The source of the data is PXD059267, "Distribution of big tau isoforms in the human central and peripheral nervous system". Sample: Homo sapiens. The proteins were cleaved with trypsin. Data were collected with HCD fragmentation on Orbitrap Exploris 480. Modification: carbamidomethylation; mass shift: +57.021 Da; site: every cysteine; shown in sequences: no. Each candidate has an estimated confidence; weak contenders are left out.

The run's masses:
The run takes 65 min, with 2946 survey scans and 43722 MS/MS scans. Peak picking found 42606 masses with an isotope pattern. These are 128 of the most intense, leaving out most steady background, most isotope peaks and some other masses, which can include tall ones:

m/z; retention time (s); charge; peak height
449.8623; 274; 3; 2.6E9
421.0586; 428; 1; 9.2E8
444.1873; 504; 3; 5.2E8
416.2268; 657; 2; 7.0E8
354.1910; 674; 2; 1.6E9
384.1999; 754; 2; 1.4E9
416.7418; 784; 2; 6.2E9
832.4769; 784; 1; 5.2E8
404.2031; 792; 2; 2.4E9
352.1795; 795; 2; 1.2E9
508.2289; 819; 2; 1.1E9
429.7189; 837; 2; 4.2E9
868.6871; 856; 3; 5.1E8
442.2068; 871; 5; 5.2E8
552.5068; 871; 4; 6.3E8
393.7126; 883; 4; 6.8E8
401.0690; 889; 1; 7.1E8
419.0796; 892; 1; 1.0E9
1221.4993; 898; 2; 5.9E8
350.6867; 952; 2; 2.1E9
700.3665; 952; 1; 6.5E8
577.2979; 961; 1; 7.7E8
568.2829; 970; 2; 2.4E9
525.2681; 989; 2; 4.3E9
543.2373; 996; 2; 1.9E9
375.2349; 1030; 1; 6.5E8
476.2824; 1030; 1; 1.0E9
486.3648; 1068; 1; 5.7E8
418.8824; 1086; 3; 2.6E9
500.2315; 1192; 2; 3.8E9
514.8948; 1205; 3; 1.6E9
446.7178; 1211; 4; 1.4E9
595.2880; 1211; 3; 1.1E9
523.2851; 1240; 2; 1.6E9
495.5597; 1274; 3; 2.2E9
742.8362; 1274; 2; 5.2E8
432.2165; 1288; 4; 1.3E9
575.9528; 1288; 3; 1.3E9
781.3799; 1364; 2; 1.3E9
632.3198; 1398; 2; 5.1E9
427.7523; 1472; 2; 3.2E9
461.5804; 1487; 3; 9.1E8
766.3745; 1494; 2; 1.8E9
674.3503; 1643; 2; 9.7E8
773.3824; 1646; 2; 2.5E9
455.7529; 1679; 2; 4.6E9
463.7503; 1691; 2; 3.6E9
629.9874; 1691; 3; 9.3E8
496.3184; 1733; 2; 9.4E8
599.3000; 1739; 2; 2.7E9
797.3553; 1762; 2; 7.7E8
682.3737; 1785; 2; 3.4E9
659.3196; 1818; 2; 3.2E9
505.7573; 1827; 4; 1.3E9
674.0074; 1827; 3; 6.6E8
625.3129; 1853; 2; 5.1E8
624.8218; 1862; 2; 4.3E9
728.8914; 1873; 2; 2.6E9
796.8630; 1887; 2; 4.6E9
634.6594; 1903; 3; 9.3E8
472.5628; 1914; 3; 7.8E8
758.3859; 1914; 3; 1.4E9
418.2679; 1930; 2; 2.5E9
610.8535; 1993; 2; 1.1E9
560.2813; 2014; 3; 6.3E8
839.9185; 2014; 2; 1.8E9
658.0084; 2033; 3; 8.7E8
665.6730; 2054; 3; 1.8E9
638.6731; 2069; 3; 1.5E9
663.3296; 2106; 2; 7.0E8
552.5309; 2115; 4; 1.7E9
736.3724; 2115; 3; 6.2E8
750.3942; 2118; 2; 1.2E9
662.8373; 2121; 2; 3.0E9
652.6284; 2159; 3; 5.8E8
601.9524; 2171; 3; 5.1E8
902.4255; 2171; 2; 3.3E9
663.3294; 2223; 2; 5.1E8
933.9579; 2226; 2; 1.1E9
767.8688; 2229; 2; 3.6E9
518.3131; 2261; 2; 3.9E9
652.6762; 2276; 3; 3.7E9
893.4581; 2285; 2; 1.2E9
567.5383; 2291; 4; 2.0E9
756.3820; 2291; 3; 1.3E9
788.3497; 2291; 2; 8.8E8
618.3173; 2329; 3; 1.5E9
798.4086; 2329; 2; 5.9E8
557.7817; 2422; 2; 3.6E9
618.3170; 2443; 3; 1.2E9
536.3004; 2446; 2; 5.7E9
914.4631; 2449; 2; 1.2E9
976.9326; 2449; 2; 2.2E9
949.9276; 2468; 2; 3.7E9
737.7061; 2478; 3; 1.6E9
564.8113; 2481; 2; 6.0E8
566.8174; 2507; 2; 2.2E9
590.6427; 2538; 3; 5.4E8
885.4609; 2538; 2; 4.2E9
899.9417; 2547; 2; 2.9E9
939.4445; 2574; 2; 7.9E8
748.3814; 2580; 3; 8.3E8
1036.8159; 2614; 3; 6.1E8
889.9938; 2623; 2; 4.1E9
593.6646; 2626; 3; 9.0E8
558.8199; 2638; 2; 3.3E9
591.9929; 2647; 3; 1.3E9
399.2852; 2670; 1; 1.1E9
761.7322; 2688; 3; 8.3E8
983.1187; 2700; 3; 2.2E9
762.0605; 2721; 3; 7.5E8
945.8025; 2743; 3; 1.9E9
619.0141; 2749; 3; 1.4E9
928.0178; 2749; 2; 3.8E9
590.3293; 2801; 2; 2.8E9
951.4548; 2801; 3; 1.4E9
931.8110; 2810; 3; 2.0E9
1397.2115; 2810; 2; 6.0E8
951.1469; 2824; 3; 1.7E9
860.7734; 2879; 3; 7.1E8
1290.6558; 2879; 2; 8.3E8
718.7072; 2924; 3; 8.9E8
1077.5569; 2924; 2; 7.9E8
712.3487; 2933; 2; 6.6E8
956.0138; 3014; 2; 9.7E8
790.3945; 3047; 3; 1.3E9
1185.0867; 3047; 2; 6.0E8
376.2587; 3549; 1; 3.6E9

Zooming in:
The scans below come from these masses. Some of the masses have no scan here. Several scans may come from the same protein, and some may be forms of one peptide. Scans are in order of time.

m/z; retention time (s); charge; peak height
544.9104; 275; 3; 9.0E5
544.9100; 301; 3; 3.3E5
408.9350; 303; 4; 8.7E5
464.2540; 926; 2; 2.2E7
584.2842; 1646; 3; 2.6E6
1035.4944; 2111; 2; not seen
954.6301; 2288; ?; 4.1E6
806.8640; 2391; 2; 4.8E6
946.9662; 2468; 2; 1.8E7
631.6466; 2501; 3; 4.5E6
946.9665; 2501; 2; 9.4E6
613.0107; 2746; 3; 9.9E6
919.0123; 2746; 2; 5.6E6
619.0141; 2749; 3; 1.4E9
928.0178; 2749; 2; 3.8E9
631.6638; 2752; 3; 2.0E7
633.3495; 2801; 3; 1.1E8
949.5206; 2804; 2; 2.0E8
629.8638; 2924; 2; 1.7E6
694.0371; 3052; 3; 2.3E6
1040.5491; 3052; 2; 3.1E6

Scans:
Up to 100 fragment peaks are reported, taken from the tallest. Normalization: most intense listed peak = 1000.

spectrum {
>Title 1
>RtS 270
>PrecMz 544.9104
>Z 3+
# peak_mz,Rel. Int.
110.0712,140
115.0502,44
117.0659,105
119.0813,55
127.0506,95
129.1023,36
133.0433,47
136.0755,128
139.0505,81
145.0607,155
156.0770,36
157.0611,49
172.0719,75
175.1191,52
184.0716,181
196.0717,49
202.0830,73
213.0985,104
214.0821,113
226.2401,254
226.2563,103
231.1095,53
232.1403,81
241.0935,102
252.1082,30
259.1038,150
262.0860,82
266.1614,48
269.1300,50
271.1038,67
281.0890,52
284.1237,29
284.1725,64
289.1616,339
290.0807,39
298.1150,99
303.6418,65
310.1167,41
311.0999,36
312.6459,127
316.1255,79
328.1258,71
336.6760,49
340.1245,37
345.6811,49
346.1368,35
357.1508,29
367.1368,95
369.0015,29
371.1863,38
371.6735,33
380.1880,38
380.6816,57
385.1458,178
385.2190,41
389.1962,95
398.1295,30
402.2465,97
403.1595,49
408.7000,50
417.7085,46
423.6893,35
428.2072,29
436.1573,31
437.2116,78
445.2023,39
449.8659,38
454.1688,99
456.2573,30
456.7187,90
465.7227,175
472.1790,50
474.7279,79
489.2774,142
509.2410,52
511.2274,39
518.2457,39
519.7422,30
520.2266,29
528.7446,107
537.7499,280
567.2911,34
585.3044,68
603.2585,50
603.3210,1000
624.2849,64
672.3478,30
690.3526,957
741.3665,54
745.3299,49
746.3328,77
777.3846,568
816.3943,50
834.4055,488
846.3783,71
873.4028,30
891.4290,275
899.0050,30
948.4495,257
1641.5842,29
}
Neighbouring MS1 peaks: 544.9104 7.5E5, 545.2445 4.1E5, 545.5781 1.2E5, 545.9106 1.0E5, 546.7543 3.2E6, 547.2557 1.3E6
Fragment annotation: 110.0712 (imm. H); 136.0755 (imm. Y); 312.6459 (b5^2+); 846.3783 (y7); 585.3044 (y5); 303.6418 (b5-H2O^2+); 284.1725 (y2); 624.2849 (b5); 269.1300 (b4^2+); 745.3299 (y6); 266.1614 (y2-H2O); 133.0433 (imm. C(cam)); 385.2190 (y3); 449.8659 (y11^3+); 129.1023 (y1-H2O); 423.6893 (y7^2+); 567.2911 (y5-H2O); 456.2573 (y4); 520.2266 (b4-NH3)
Interpretation: ERHNSYTCEATHK [0.90]

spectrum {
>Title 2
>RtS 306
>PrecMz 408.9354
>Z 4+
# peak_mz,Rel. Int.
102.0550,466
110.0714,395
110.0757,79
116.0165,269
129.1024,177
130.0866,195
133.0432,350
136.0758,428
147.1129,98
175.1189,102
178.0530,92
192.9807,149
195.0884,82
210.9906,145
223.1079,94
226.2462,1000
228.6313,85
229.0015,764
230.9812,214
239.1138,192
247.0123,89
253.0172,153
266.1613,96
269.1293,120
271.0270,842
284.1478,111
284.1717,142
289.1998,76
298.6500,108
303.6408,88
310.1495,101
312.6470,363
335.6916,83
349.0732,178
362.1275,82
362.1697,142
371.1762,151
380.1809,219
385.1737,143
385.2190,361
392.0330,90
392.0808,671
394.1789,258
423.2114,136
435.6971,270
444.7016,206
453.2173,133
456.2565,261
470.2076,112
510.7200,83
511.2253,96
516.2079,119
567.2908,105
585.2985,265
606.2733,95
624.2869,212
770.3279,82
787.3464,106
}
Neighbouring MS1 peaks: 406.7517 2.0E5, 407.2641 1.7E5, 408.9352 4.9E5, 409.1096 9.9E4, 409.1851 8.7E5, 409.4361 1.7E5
Same neutral mass as scan 1, in a different charge state. Shared peaks include scan 1's b4^2+, b5, b5^2+, y2, y3, y4 and y5.
Fragment annotation: 102.0550 (a1); 136.0758 (imm. Y); 110.0714 (imm. H); 312.6470 (b5^2+); 385.2190 (y3); 133.0432 (imm. C(cam)); 435.6971 (b7-H2O^2+); 585.2985 (y5); 456.2565 (y4); 394.1789 (b6^2+); 624.2869 (b5); 444.7016 (b7^2+); 130.0866 (y1-NH3); 239.1138 (int TH); 129.1024 (y1-H2O); 385.1737 (b6-H2O^2+); 284.1717 (y2); 423.2114 (b3); 269.1293 (b4^2+); 516.2079 (b8-NH3^2+); 284.1478 (y5-H2O^2+); 787.3464 (b6); 567.2908 (y5-H2O); 310.1495 (int ATH); 147.1129 (y1); 266.1613 (y2-H2O); 606.2733 (b5-H2O); 303.6408 (b5-H2O^2+); 228.6313 (y4^2+); 770.3279 (b6-NH3)
Interpretation: ERHNSYTCEATHK [0.99]

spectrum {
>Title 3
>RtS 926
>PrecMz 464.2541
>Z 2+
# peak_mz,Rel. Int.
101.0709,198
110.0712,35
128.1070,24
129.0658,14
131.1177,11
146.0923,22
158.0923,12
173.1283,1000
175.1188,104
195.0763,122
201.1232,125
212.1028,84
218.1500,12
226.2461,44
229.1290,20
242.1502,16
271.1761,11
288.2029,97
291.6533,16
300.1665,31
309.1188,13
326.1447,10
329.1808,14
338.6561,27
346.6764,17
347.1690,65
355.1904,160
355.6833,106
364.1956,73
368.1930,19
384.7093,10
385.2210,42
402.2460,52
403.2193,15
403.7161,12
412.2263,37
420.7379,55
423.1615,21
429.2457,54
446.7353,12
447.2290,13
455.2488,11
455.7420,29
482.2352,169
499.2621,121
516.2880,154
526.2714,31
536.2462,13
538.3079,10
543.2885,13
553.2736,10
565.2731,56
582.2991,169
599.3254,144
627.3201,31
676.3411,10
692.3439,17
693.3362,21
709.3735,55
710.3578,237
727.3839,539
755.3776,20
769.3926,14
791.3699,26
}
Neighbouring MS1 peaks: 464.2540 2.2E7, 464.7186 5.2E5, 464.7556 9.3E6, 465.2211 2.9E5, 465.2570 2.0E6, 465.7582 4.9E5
Fragment annotation: 101.0709 (imm. Q); 516.2880 (y4); 499.2621 (y4-NH3); 175.1188 (y1); 288.2029 (y2); 402.2460 (y3); 385.2210 (y3-NH3); 455.7420 (precursor-NH3^2+); 368.1930 (b6-H2O^2+); 158.0923 (y1-NH3); 271.1761 (y2-NH3); 455.2488 (precursor-H2O^2+)
Interpretation: [Delta:H(2)C(2)]-EQKNNLR [0.75] or another sequence or form [0.25]

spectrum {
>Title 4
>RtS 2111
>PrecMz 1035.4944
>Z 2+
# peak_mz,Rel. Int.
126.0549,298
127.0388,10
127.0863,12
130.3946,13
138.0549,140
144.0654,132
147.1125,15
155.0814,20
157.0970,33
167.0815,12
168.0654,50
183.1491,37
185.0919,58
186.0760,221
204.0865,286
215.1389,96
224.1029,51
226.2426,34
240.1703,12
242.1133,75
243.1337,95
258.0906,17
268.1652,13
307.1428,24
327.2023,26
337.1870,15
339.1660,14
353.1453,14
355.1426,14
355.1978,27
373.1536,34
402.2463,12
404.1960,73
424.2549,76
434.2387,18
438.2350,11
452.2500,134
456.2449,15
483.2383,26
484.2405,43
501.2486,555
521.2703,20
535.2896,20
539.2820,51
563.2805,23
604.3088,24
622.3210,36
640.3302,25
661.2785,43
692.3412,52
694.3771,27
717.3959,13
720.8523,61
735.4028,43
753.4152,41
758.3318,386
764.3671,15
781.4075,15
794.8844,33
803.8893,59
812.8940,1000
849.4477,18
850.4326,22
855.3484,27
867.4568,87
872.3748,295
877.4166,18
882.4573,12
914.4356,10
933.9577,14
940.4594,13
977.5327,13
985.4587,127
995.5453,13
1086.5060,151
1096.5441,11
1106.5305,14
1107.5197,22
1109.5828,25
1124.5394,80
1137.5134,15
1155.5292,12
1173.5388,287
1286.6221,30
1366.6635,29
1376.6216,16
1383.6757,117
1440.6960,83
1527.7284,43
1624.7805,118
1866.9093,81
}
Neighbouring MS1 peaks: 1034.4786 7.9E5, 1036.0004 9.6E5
Fragment annotation: 812.8940 (y15^2+); 501.2486 (y4); 758.3318 (y6); 872.3748 (y7); 1173.5388 (y10); 204.0865 (HexNAc oxonium); 186.0760 (HexNAc-H2O oxonium); 1086.5060 (y9); 138.0549 (HexNAc fragment oxonium); 452.2500 (int PSGPI); 144.0654 (HexNAc fragment oxonium); 985.4587 (y8); 1624.7805 (y15); 1383.6757 (y12); 215.1389 (a2); 243.1337 (b2); 1440.6960 (y13); 1866.9093 (Y0); 242.1133 (int PSG); 404.1960 (y3); 720.8523 (y13^2+); 803.8893 (y15-H2O^2+); 185.0919 (int PS); 692.3412 (y12^2+); 539.2820 (int PSGPIS); 224.1029 (int PSG-H2O); 168.0654 (HexNAc-2H2O oxonium); 661.2785 (y5); 1527.7284 (y14); 484.2405 (b5); 753.4152 (a8); 157.0970 (int PS-CO); 1286.6221 (y11); 1366.6635 (b13); 694.3771 (b7); 355.1978 (int SGPI); 855.3484 (y7-NH3); 483.2383 (y4-H2O); 1109.5828 (b11); 307.1428 (y2); 563.2805 (b6-H2O); 155.0814 (int GP); 877.4166 (y16^2+); 258.0906 (int PC); 781.4075 (b8); 147.1125 (y1); 456.2449 (a5); 764.3671 (y14^2+); 933.9577 (Y0^2+); 355.1426 (int PCP); 339.1660 (int PSGP); 995.5453 (b10); 977.5327 (b10-H2O); 268.1652 (int GPI); 1155.5292 (y10-H2O); 882.4573 (b9); 127.0863 (int GP-CO); 167.0815 (int PS-H2O)
Interpretation: LEPSGPISTINPCPPCK and O-linked sugar of composition HexNAc1 (+203.079 Da), position not fixed by the fragments [0.90]

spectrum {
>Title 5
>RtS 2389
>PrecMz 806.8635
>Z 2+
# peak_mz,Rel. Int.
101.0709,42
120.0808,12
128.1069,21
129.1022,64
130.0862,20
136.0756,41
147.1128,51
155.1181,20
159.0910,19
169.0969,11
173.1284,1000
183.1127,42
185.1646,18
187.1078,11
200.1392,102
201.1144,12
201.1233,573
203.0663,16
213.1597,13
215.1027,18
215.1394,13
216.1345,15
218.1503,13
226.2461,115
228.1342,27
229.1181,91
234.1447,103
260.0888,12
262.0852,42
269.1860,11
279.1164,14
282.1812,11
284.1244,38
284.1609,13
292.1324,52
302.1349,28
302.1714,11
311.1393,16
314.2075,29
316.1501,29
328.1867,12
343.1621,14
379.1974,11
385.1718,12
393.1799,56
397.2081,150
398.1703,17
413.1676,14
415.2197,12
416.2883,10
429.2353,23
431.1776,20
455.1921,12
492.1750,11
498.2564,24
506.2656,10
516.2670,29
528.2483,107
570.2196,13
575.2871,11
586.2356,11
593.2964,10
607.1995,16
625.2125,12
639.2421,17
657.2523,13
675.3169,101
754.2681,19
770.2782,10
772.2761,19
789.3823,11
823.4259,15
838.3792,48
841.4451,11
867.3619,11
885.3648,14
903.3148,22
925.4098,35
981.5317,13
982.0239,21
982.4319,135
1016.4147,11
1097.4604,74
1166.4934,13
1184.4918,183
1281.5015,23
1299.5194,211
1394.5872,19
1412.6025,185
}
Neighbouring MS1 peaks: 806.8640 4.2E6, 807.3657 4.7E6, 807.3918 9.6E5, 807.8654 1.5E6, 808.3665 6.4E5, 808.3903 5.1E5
Fragment annotation: 173.1284 (a2); 201.1233 (b2); 1299.5194 (y11); 1412.6025 (y12); 1184.4918 (y10); 397.2081 (y3); 982.4319 (y8); 528.2483 (y4); 234.1447 (y2); 675.3169 (y5); 229.1181 (int LD); 1097.4604 (y9); 129.1022 (y1-H2O); 147.1128 (y1); 838.3792 (y6); 183.1127 (b2-H2O); 136.0756 (imm. Y); 925.4098 (y7); 316.1501 (int LDS); 516.2670 (b5); 314.2075 (b3); 498.2564 (b5-H2O); 429.2353 (b4); 1281.5015 (y11-H2O); 130.0862 (y1-NH3); 431.1776 (int LDSD); 1394.5872 (y12-H2O); 185.1646 (int VL-CO); 398.1703 (int SYF); 203.0663 (int DS); 311.1393 (int YF); 216.1345 (y2-H2O); 279.1164 (int FM); 213.1597 (int VL); 328.1867 (int VLD); 120.0808 (imm. F); 455.1921 (int GSYF); 260.0888 (int SDG); 415.2197 (int VLDS); 379.1974 (y3-H2O)
Interpretation: TVLDSDGSYFMYSK [0.99]

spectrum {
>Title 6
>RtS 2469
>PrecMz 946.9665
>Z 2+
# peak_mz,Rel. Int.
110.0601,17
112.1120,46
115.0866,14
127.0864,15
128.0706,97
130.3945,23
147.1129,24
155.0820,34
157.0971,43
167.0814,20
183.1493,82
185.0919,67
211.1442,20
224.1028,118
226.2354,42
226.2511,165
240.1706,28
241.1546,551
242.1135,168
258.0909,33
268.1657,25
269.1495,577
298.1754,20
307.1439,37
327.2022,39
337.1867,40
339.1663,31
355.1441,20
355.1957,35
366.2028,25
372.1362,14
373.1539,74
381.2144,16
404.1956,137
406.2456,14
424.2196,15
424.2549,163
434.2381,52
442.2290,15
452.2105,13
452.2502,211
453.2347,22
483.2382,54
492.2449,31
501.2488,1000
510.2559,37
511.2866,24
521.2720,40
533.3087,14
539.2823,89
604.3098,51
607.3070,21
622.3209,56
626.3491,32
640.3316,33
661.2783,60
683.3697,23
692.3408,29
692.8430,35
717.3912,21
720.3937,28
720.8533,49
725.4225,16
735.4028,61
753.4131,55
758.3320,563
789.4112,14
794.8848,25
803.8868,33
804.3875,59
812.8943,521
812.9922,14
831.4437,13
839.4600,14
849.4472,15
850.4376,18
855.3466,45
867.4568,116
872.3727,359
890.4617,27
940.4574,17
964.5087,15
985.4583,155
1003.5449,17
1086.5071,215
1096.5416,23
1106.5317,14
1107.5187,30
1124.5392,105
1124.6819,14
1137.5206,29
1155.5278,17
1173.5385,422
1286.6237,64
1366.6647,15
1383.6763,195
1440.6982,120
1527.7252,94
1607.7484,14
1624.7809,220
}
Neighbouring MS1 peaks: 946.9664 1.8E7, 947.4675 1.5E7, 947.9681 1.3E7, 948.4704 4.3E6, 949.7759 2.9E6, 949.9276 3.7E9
Fragment annotation: 501.2488 (y4); 269.1495 (b2); 758.3320 (y6); 241.1546 (a2); 812.8943 (y15^2+); 1173.5385 (y10); 872.3727 (y7); 1624.7809 (y15); 1086.5071 (y9); 452.2502 (int PSGPI); 1383.6763 (y12); 242.1135 (int PSG); 985.4583 (y8); 404.1956 (y3); 1440.6982 (y13); 224.1028 (int PSG-H2O); 1527.7252 (y14); 539.2823 (int PSGPIS); 183.1493 (int PI-CO); 185.0919 (int PS); 1286.6237 (y11); 661.2783 (y5); 804.3875 (y15-NH3^2+); 483.2382 (y4-H2O); 720.8533 (y13^2+); 112.1120 (a1); 855.3466 (y7-NH3); 157.0971 (int PS-CO); 510.2559 (b5); 307.1439 (y2); 692.8430 (y12^2+ isotope); 355.1957 (int SGPI); 155.0820 (int GP); 803.8868 (y15-H2O^2+); 258.0909 (int PC); 626.3491 (int PISTIN); 492.2449 (b5-H2O); 339.1663 (int PSGP); 692.3408 (y12^2+); 720.3937 (b7); 890.4617 (b9-H2O); 268.1657 (int GPI); 366.2028 (b3); 147.1129 (y1); 453.2347 (b4); 607.3070 (b6); 355.1441 (int PCP); 211.1442 (int PI); 298.1754 (int PIS); 167.0814 (int PS-H2O); 1155.5278 (y10-H2O); 1003.5449 (b10-H2O); 127.0864 (int GP-CO); 1607.7484 (y15-NH3); 789.4112 (b8-H2O); 372.1362 (int NPC)
Interpretation: [Delta:H(2)C(2)]-LEPSGPISTINPCPPCK [0.75] or another sequence or form [0.25]

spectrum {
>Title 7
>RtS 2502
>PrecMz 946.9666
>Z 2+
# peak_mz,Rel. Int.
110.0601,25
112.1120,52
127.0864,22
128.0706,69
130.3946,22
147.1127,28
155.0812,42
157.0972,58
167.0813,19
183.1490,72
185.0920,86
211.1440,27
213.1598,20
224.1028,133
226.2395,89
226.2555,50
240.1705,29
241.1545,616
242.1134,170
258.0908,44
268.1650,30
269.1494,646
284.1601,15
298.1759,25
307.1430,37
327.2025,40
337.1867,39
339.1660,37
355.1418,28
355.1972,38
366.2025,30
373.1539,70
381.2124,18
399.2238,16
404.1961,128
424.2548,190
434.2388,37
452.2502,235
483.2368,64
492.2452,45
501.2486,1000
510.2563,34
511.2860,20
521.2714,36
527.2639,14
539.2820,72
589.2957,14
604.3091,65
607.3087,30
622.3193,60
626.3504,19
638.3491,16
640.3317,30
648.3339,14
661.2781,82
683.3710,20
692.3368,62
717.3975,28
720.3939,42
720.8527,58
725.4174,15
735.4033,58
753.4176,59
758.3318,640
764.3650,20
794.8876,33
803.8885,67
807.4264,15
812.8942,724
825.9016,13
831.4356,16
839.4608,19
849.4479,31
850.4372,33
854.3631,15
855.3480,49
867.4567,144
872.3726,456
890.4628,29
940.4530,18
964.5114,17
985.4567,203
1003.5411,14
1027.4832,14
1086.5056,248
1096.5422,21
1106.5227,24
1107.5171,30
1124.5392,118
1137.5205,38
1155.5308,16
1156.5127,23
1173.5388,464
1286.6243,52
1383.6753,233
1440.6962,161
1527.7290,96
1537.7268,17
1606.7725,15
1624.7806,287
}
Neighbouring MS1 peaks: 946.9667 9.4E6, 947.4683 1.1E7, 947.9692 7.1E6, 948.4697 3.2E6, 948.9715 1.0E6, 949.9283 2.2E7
Fragment annotation: 501.2486 (y4); 812.8942 (y15^2+); 269.1494 (b2); 758.3318 (y6); 241.1545 (a2); 1173.5388 (y10); 872.3726 (y7); 1624.7806 (y15); 1086.5056 (y9); 452.2502 (int PSGPI); 1383.6753 (y12); 985.4567 (y8); 242.1134 (int PSG); 1440.6962 (y13); 224.1028 (int PSG-H2O); 404.1961 (y3); 1527.7290 (y14); 185.0920 (int PS); 661.2781 (y5); 539.2820 (int PSGPIS); 183.1490 (int PI-CO); 803.8885 (y15-H2O^2+); 483.2368 (y4-H2O); 692.3368 (y12^2+); 720.8527 (y13^2+); 157.0972 (int PS-CO); 112.1120 (a1); 1286.6243 (y11); 855.3480 (y7-NH3); 492.2452 (b5-H2O); 258.0908 (int PC); 155.0812 (int GP); 720.3939 (b7); 355.1972 (int SGPI); 339.1660 (int PSGP); 307.1430 (y2); 510.2563 (b5); 366.2025 (b3); 607.3087 (b6); 268.1650 (int GPI); 890.4628 (b9-H2O); 355.1418 (int PCP); 147.1127 (y1); 211.1440 (int PI); 298.1759 (int PIS); 1156.5127 (y10-NH3); 127.0864 (int GP-CO); 764.3650 (y14^2+); 167.0813 (int PS-H2O); 626.3504 (int PISTIN); 1155.5308 (y10-H2O); 399.2238 (int PIST); 1606.7725 (y15-H2O); 807.4264 (b8); 589.2957 (b6-H2O); 1003.5411 (b10-H2O)
Interpretation: [Delta:H(2)C(2)]-LEPSGPISTINPCPPCK [0.75] or another sequence or form [0.25]

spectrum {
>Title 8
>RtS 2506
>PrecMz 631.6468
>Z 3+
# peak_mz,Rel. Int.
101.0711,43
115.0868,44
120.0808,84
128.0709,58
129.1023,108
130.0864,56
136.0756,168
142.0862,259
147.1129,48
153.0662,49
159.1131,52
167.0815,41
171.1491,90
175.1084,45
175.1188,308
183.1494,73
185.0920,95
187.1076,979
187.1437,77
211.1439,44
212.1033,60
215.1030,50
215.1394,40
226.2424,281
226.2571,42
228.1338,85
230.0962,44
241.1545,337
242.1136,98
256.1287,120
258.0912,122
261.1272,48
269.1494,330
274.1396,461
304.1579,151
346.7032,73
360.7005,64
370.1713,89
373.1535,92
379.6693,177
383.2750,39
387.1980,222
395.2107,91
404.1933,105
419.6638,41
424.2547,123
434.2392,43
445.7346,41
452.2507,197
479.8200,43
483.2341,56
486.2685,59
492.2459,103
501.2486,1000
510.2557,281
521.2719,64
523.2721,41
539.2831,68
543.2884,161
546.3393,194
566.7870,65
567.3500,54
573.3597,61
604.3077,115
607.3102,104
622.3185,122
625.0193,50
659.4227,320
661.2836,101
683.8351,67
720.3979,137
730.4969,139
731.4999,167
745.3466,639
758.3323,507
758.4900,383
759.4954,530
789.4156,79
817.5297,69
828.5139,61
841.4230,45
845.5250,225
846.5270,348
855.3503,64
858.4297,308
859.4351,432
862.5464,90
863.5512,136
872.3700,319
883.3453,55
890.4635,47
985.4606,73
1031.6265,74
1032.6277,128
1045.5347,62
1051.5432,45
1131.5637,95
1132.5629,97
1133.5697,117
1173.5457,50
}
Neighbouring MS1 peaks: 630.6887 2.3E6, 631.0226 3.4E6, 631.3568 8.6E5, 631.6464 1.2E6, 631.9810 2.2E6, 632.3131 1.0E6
Fragment annotation: 501.2486 (y4); 758.3323 (y6); 241.1545 (a2); 269.1494 (b2); 872.3700 (y7); 510.2557 (b5); 452.2507 (int PSGPI); 379.6693 (y6^2+); 720.3979 (b7); 129.1023 (y1-H2O); 404.1933 (y3); 607.3102 (b6); 492.2459 (b5-H2O); 661.2836 (y5); 242.1136 (int PSG); 789.4156 (b8-H2O); 985.4606 (y8); 539.2831 (int PSGPIS); 683.8351 (y12-NH3^2+); 855.3503 (y7-NH3); 130.0864 (y1-NH3); 1173.5457 (y10); 147.1129 (y1); 890.4635 (b9-H2O)
Interpretation: [Delta:H(2)C(2)]-LEPSGPISTINPCPPCK [0.80] or another sequence or form [0.20]

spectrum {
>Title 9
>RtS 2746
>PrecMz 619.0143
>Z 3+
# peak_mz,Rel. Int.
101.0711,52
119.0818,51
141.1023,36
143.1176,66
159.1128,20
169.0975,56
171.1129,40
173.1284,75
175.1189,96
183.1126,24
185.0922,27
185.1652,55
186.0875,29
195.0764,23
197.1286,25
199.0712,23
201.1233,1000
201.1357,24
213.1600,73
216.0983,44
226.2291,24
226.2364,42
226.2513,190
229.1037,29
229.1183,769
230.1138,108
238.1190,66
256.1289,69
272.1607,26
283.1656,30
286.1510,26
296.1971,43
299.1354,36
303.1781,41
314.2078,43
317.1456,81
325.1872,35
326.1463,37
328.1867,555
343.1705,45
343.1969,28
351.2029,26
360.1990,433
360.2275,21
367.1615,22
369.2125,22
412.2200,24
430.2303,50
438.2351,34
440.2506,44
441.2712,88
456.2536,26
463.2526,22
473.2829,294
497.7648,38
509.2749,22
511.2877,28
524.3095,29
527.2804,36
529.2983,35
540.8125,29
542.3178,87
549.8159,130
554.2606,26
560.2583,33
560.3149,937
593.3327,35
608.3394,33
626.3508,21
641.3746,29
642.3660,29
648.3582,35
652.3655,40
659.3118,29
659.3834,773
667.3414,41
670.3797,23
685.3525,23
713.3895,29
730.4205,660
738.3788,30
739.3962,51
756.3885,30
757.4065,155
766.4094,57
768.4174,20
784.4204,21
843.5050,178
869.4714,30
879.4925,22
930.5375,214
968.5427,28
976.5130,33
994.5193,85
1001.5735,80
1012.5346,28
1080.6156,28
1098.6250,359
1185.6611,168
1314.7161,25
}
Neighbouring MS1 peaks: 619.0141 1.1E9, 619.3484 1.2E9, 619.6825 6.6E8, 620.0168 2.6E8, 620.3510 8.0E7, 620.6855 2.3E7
Fragment annotation: 201.1233 (a2); 560.3149 (y5); 659.3834 (y6); 229.1183 (b2); 730.4205 (y7); 328.1867 (b3); 360.1990 (y3); 1098.6250 (y11); 473.2829 (y4); 930.5375 (y9); 843.5050 (y8); 1185.6611 (y12); 757.4065 (b7); 549.8159 (y11^2+); 230.1138 (int TQ); 175.1189 (y1); 441.2712 (b4); 542.3178 (b5); 994.5193 (b10-H2O); 317.1456 (int TQS); 1001.5735 (y10); 213.1600 (int IV); 256.1289 (int SPA); 238.1190 (int SPA-H2O); 143.1176 (int AV-CO); 169.0975 (int PA); 185.1652 (int IV-CO); 101.0711 (imm. Q); 739.3962 (b7-H2O); 430.2303 (int LTQS); 343.1705 (y3-NH3); 440.2506 (int PASLA); 216.0983 (int QS); 296.1971 (int VLT-H2O); 314.2078 (int VLT); 303.1781 (y2); 171.1129 (int AV); 652.3655 (b6-H2O); 299.1354 (int TQS-H2O); 141.1023 (int PA-CO); 593.3327 (y12^2+); 648.3582 (y13-H2O^2+); 325.1872 (int LTQ-H2O); 641.3746 (y6-H2O); 186.0875 (int GQ); 524.3095 (b5-H2O); 540.8125 (y11-H2O^2+); 713.3895 (y7-NH3); 1012.5346 (b10); 1080.6156 (y11-H2O); 343.1969 (int LTQ); 185.0922 (int SP); 286.1510 (y2-NH3); 456.2536 (y4-NH3); 272.1607 (int ASL); 670.3797 (b6); 369.2125 (int PASL)
Interpretation: DIVLTQSPASLAVSLGQR [0.99]

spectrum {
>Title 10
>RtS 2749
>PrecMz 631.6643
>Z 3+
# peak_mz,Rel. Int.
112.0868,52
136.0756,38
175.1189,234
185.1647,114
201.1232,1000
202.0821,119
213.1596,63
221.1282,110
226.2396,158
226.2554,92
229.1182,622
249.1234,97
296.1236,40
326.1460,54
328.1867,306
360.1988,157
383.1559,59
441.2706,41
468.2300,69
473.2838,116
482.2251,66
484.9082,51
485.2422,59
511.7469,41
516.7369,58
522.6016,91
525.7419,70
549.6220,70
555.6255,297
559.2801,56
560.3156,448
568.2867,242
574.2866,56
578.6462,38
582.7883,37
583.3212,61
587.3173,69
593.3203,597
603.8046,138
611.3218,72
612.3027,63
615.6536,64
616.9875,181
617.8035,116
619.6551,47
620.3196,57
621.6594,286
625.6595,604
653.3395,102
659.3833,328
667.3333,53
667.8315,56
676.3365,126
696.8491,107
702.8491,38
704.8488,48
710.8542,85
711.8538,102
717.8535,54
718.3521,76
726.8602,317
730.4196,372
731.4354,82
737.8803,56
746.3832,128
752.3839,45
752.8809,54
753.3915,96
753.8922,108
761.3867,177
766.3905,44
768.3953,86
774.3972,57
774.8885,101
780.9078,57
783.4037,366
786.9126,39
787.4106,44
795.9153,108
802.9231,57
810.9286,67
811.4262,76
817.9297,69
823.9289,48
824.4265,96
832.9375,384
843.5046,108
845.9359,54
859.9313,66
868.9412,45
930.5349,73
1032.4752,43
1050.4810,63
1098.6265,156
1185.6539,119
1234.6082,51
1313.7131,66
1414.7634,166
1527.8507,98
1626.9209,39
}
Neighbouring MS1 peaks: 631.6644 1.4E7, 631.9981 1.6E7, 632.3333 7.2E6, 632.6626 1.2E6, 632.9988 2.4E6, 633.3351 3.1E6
Fragment annotation: no ion series assigned
Interpretation: no peptide assigned

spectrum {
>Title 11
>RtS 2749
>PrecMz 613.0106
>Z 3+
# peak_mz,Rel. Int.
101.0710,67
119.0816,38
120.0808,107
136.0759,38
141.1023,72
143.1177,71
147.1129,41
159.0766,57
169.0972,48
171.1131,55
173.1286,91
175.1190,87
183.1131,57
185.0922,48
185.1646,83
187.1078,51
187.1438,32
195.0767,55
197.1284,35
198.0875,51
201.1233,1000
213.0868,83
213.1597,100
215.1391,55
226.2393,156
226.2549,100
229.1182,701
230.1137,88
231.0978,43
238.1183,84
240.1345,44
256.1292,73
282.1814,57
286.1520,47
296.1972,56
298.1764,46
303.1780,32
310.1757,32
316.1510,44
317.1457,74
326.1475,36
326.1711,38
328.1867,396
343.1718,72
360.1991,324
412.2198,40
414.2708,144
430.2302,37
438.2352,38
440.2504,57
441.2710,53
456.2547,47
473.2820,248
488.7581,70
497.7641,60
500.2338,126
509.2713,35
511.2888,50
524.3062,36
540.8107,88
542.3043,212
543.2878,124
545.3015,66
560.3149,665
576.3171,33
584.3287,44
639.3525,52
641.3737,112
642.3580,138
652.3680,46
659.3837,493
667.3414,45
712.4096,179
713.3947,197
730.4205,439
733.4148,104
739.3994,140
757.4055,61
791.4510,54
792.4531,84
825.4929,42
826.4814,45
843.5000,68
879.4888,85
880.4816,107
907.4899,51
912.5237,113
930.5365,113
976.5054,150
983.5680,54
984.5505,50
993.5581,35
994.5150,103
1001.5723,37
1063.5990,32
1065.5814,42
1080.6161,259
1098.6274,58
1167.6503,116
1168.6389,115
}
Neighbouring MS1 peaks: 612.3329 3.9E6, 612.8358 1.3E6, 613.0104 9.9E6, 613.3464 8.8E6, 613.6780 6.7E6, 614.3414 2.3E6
Fragment annotation: no ion series assigned
Interpretation: none found

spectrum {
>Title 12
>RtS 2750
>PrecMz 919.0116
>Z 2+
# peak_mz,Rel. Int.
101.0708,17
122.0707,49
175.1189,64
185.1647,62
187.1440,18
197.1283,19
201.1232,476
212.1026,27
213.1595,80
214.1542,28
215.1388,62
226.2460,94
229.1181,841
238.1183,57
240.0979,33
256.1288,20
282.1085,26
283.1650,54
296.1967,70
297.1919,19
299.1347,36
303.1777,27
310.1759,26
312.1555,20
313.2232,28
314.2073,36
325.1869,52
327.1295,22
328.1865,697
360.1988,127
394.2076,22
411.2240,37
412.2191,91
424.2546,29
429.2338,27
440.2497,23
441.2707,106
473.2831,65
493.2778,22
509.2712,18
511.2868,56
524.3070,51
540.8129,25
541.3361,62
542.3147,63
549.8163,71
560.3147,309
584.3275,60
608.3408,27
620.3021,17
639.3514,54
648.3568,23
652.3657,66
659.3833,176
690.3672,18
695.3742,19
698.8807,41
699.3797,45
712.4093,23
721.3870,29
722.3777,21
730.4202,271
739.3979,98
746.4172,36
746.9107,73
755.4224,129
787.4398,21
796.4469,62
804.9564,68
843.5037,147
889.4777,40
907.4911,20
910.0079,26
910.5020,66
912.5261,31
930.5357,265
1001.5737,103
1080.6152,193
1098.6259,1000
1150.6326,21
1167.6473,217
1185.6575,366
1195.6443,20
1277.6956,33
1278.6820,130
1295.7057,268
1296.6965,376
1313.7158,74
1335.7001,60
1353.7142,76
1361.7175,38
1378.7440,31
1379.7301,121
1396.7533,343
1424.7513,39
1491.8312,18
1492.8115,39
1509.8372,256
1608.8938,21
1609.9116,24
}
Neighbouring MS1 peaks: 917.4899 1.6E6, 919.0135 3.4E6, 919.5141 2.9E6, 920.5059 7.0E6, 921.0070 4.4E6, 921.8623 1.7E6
Compared with scan 9, the neutral mass is about 18.01 Da lighter. Shared peaks include scan 9's y5, y6, y7, y8, y9, y10, y11 and y11^2+. Moved by the same mass, divided by the ion's charge: that scan's b7 to 739.3979, y12 to 1167.6473, y12^2+ to 584.3275.
Fragment annotation: 1098.6259 (y11); 229.1181 (b2); 328.1865 (b3); 201.1232 (a2); 1396.7533 (y14); 560.3147 (y5); 730.4202 (y7); 1295.7057 (y13); 930.5357 (y9); 1509.8372 (y15); 1167.6473 (y12); 1080.6152 (y11-H2O); 659.3833 (y6); 843.5037 (y8); 1278.6820 (y13-NH3); 755.4224 (y15^2+); 360.1988 (y3); 1379.7301 (y14-NH3); 441.2707 (b4); 1001.5737 (y10); 739.3979 (b7); 412.2191 (int LTQS[Dehydrated]); 213.1595 (int IV); 746.9107 (y15-NH3^2+); 549.8163 (y11^2+); 296.1967 (int VLT-H2O); 804.9564 (y16^2+); 652.3657 (b6-H2O); 910.5020 (precursor-NH3^2+); 473.2831 (y4); 175.1189 (y1); 542.3147 (b5); 796.4469 (y16-NH3^2+); 185.1647 (int IV-CO); 215.1388 (int LT); 584.3275 (y12^2+); 238.1183 (int S[Dehydrated]PA); 639.3514 (y13-H2O^2+); 524.3070 (b5-H2O); 699.3797 (y14^2+ isotope); 698.8807 (y14^2+); 889.4777 (b9-H2O); 1492.8115 (y15-NH3); 314.2073 (int VLT); 299.1347 (int TQS[Dehydrated]); 746.4172 (y15-H2O^2+); 912.5261 (y9-H2O); 1378.7440 (y14-H2O); 721.3870 (b7-H2O); 303.1777 (y2); 310.1759 (b3-H2O); 910.0079 (precursor-H2O^2+); 540.8129 (y11-H2O^2+); 648.3568 (y13^2+); 440.2497 (int PASLA); 712.4093 (y7-H2O); 1608.8938 (y16); 722.3777 (b7-NH3); 256.1288 (int PAS); 907.4911 (b9); 197.1283 (int LT-H2O); 187.1440 (int LT-CO); 1491.8312 (y15-H2O); 690.3672 (y14-NH3^2+); 101.0708 (imm. Q)
Interpretation: DIVLTQS[Dehydrated]PASLAVSLGQR [0.85] or another sequence or form [0.15]

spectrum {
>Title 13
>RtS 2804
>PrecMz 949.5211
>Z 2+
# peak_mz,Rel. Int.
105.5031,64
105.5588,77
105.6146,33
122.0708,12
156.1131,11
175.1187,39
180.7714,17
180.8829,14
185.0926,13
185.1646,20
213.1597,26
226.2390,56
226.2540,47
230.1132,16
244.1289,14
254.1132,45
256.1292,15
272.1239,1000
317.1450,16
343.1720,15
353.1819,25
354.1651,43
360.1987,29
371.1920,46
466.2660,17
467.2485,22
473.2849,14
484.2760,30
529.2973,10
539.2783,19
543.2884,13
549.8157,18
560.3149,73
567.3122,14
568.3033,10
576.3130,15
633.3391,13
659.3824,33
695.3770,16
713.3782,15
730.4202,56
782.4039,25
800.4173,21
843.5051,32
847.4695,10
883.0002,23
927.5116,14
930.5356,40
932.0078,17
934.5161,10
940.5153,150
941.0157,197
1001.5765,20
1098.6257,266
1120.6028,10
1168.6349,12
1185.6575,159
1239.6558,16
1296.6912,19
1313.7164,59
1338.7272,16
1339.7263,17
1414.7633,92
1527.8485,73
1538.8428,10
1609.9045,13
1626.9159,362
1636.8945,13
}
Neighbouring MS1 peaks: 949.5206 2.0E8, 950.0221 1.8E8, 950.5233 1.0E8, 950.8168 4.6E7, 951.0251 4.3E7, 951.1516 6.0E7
Fragment annotation: 272.1239 (b2); 1626.9159 (y16); 1098.6257 (y11); 941.0157 (precursor-NH3^2+); 1185.6575 (y12); 940.5153 (precursor-H2O^2+); 1414.7633 (y14); 560.3149 (y5); 1527.8485 (y15); 1313.7164 (y13); 730.4202 (y7); 371.1920 (b3); 254.1132 (b2-H2O); 930.5356 (y9); 175.1187 (y1); 659.3824 (y6); 843.5051 (y8); 484.2760 (b4); 360.1987 (y3); 213.1597 (int IV); 353.1819 (b3-H2O); 782.4039 (b7-H2O); 800.4173 (b7); 1001.5765 (y10); 185.1646 (int IV-CO); 1296.6912 (y13-NH3); 549.8157 (y11^2+); 1339.7263 (b13 isotope); 466.2660 (b4-H2O); 230.1132 (int TQ); 1338.7272 (b13); 695.3770 (b6-H2O); 1239.6558 (b12); 317.1450 (int TQS); 343.1720 (y3-NH3); 256.1292 (int SPA); 713.3782 (b6); 567.3122 (b5-H2O); 244.1289 (a2); 473.2849 (y4); 185.0926 (int SP); 543.2884 (y5-NH3); 1538.8428 (b15)
Interpretation: [Carbamyl]-DIVLTQSPASLAVSLGQR [0.45] or another sequence or form [0.55]

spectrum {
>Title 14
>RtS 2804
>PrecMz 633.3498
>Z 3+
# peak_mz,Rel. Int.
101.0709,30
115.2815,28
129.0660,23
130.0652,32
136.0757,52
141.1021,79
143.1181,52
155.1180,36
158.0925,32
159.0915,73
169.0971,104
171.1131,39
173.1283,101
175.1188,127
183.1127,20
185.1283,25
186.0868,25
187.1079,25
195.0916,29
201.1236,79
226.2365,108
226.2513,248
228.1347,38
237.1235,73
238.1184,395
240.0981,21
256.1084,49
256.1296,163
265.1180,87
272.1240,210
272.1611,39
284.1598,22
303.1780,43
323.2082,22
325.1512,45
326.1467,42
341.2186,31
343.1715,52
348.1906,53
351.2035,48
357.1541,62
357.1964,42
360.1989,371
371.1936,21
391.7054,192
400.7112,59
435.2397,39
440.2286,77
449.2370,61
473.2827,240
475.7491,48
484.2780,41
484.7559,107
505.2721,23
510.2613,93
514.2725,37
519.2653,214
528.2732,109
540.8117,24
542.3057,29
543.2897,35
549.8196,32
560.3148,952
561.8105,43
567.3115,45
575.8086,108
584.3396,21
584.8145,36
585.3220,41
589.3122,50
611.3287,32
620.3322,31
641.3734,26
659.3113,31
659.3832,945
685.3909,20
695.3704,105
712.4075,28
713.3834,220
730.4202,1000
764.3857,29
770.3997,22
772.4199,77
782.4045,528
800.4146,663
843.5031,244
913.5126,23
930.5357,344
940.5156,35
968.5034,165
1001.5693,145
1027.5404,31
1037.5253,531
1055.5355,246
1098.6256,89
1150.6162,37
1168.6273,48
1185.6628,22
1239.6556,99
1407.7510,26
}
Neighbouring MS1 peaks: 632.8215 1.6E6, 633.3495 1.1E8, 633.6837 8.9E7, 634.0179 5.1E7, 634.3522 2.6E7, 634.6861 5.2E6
Fragment annotation: 730.4202 (y7); 560.3148 (y5); 659.3832 (y6); 800.4146 (b7); 1037.5253 (b10-H2O); 782.4045 (b7-H2O); 238.1184 (int SPA-H2O); 360.1989 (y3); 930.5357 (y9); 1055.5355 (b10); 843.5031 (y8); 473.2827 (y4); 713.3834 (b6); 272.1240 (b2); 968.5034 (b9); 256.1296 (int SPA); 1001.5693 (y10); 175.1188 (y1); 695.3704 (b6-H2O); 169.0971 (int PA); 173.1283 (int SL-CO); 1239.6556 (b12); 1098.6256 (y11); 141.1021 (int PA-CO); 201.1236 (int SL); 772.4199 (a7); 143.1181 (int AV-CO); 343.1715 (y3-NH3); 1168.6273 (b11); 567.3115 (b5-H2O); 303.1780 (y2); 357.1964 (y7-NH3^2+); 484.2780 (b4); 585.3220 (b5); 272.1611 (int ASL); 171.1131 (int AV); 1150.6162 (b11-H2O); 584.8145 (y12-NH3^2+); 543.2897 (y5-NH3); 940.5156 (a9); 549.8196 (y11^2+); 158.0925 (y1-NH3); 1027.5404 (a10); 101.0709 (imm. Q); 542.3057 (y5-H2O); 712.4075 (y7-H2O); 1407.7510 (b14-H2O); 641.3734 (y6-H2O); 185.1283 (int LA); 187.1079 (int VS); 186.0868 (int GQ); 540.8117 (y11-H2O^2+); 913.5126 (y9-NH3); 1185.6628 (y12); 371.1936 (b3); 685.3909 (a6); 183.1127 (int SL-H2O)
Interpretation: [Carbamyl]-DIVLTQSPASLAVSLGQR [0.50] or another sequence or form [0.50]

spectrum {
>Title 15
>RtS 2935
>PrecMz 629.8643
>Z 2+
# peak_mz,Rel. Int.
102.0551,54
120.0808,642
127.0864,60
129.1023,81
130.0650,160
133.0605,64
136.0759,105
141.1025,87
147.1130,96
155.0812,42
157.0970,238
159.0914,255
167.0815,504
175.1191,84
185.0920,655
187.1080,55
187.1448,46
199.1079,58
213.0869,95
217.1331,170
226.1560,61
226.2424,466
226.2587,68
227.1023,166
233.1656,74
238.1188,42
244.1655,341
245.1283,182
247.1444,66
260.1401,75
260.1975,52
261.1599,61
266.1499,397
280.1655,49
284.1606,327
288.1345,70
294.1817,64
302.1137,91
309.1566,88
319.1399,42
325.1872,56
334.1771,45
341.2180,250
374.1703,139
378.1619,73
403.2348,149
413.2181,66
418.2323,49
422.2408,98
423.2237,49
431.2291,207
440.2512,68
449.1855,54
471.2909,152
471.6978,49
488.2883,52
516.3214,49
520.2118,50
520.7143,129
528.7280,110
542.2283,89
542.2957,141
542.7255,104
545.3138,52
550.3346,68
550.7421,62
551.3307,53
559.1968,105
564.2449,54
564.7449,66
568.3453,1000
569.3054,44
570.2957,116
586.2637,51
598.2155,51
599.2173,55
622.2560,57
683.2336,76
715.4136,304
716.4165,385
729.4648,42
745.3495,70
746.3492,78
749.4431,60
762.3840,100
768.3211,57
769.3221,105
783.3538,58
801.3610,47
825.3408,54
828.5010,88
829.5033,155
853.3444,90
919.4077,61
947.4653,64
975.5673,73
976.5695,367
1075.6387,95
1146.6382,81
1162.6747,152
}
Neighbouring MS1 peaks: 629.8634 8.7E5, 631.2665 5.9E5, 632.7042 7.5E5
Fragment annotation: 568.3453 (y5); 185.0920 (b2); 120.0808 (imm. F); 167.0815 (b2-H2O); 266.1499 (b3-H2O); 284.1606 (b3); 715.4136 (y6); 157.0970 (a2); 431.2291 (b4); 471.2909 (y4); 403.2348 (a4); 422.2408 (int PPNI); 147.1130 (y1); 828.5010 (y7); 309.1566 (int PPN); 129.1023 (y1-H2O); 975.5673 (y8); 413.2181 (b4-H2O); 325.1872 (int PNI); 488.2883 (y8^2+); 260.1975 (y2); 334.1771 (int SVF)
Interpretation: PSVFIFPPNIK [0.99]

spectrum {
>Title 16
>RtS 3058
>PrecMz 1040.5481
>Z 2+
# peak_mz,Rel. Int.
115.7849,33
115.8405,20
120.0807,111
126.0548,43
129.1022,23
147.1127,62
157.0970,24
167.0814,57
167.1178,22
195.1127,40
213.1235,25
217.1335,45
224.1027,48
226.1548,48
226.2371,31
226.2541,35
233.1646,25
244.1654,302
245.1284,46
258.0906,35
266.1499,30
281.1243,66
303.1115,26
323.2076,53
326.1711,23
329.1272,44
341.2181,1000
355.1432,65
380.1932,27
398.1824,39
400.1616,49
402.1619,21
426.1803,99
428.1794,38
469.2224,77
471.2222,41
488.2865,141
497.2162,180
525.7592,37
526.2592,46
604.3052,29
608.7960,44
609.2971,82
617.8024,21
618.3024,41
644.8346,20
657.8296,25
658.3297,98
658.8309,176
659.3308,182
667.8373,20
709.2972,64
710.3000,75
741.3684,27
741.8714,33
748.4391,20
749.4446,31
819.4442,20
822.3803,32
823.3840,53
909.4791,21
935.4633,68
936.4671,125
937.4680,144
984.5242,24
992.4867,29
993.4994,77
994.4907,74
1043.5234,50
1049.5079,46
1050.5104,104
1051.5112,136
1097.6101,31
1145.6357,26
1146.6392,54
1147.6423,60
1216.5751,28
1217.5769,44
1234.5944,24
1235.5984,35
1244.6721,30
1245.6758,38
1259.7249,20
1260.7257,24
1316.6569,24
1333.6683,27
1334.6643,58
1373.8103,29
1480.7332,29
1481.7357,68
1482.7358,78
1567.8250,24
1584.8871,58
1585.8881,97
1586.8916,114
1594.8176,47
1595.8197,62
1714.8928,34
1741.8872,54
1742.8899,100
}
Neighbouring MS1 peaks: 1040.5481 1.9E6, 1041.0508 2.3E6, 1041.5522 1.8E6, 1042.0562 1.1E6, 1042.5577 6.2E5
Fragment annotation: 341.2181 (y3); 244.1654 (y2); 497.2162 (b5); 488.2865 (y4); 120.0807 (imm. F); 426.1803 (b4); 469.2224 (a5); 935.4633 (b9); 355.1432 (b3); 709.2972 (b7); 147.1127 (y1); 323.2076 (y3-H2O); 400.1616 (int PCAA); 226.1548 (y2-H2O); 1049.5079 (b11); 329.1272 (int PCA); 195.1127 (b2); 398.1824 (a4); 822.3803 (b8); 992.4867 (b10); 303.1115 (int CAA); 1145.6357 (y11); 326.1711 (int PDL); 129.1022 (y1-H2O); 167.1178 (a2); 748.4391 (y6); 819.4442 (y16-NH3^2+)
Interpretation: PPCAAPDLLGGPSVFIFPPK [0.99]

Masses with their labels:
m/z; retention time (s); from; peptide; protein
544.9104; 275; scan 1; ERHNSYTCEATHK; -
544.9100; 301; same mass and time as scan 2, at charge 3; ERHNSYTCEATHK; -
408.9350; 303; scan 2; ERHNSYTCEATHK; -
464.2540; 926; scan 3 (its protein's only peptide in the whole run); [Delta:H(2)C(2)]-EQKNNLR (uncertain); BICD1, if the peptide is right (rests on one peptide)
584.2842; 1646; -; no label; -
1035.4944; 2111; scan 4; LEPSGPISTINPCPPCK plus O-linked sugar of composition HexNAc1 (+203.079 Da), site not determined; -
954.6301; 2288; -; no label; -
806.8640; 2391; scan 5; TVLDSDGSYFMYSK; -
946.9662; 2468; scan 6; [Delta:H(2)C(2)]-LEPSGPISTINPCPPCK (uncertain); -
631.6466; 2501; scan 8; [Delta:H(2)C(2)]-LEPSGPISTINPCPPCK (uncertain); -
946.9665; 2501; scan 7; [Delta:H(2)C(2)]-LEPSGPISTINPCPPCK (uncertain); -
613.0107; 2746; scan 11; no label; -
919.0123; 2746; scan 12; DIVLTQS[Dehydrated]PASLAVSLGQR; -
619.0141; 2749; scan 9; DIVLTQSPASLAVSLGQR; -
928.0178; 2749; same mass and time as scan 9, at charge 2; DIVLTQSPASLAVSLGQR; -
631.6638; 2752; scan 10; no label; -
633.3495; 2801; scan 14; [Carbamyl]-DIVLTQSPASLAVSLGQR (only a guess); -
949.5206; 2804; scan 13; [Carbamyl]-DIVLTQSPASLAVSLGQR (only a guess); -
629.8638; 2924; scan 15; PSVFIFPPNIK; -
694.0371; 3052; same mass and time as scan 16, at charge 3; PPCAAPDLLGGPSVFIFPPK; -
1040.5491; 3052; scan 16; PPCAAPDLLGGPSVFIFPPK; -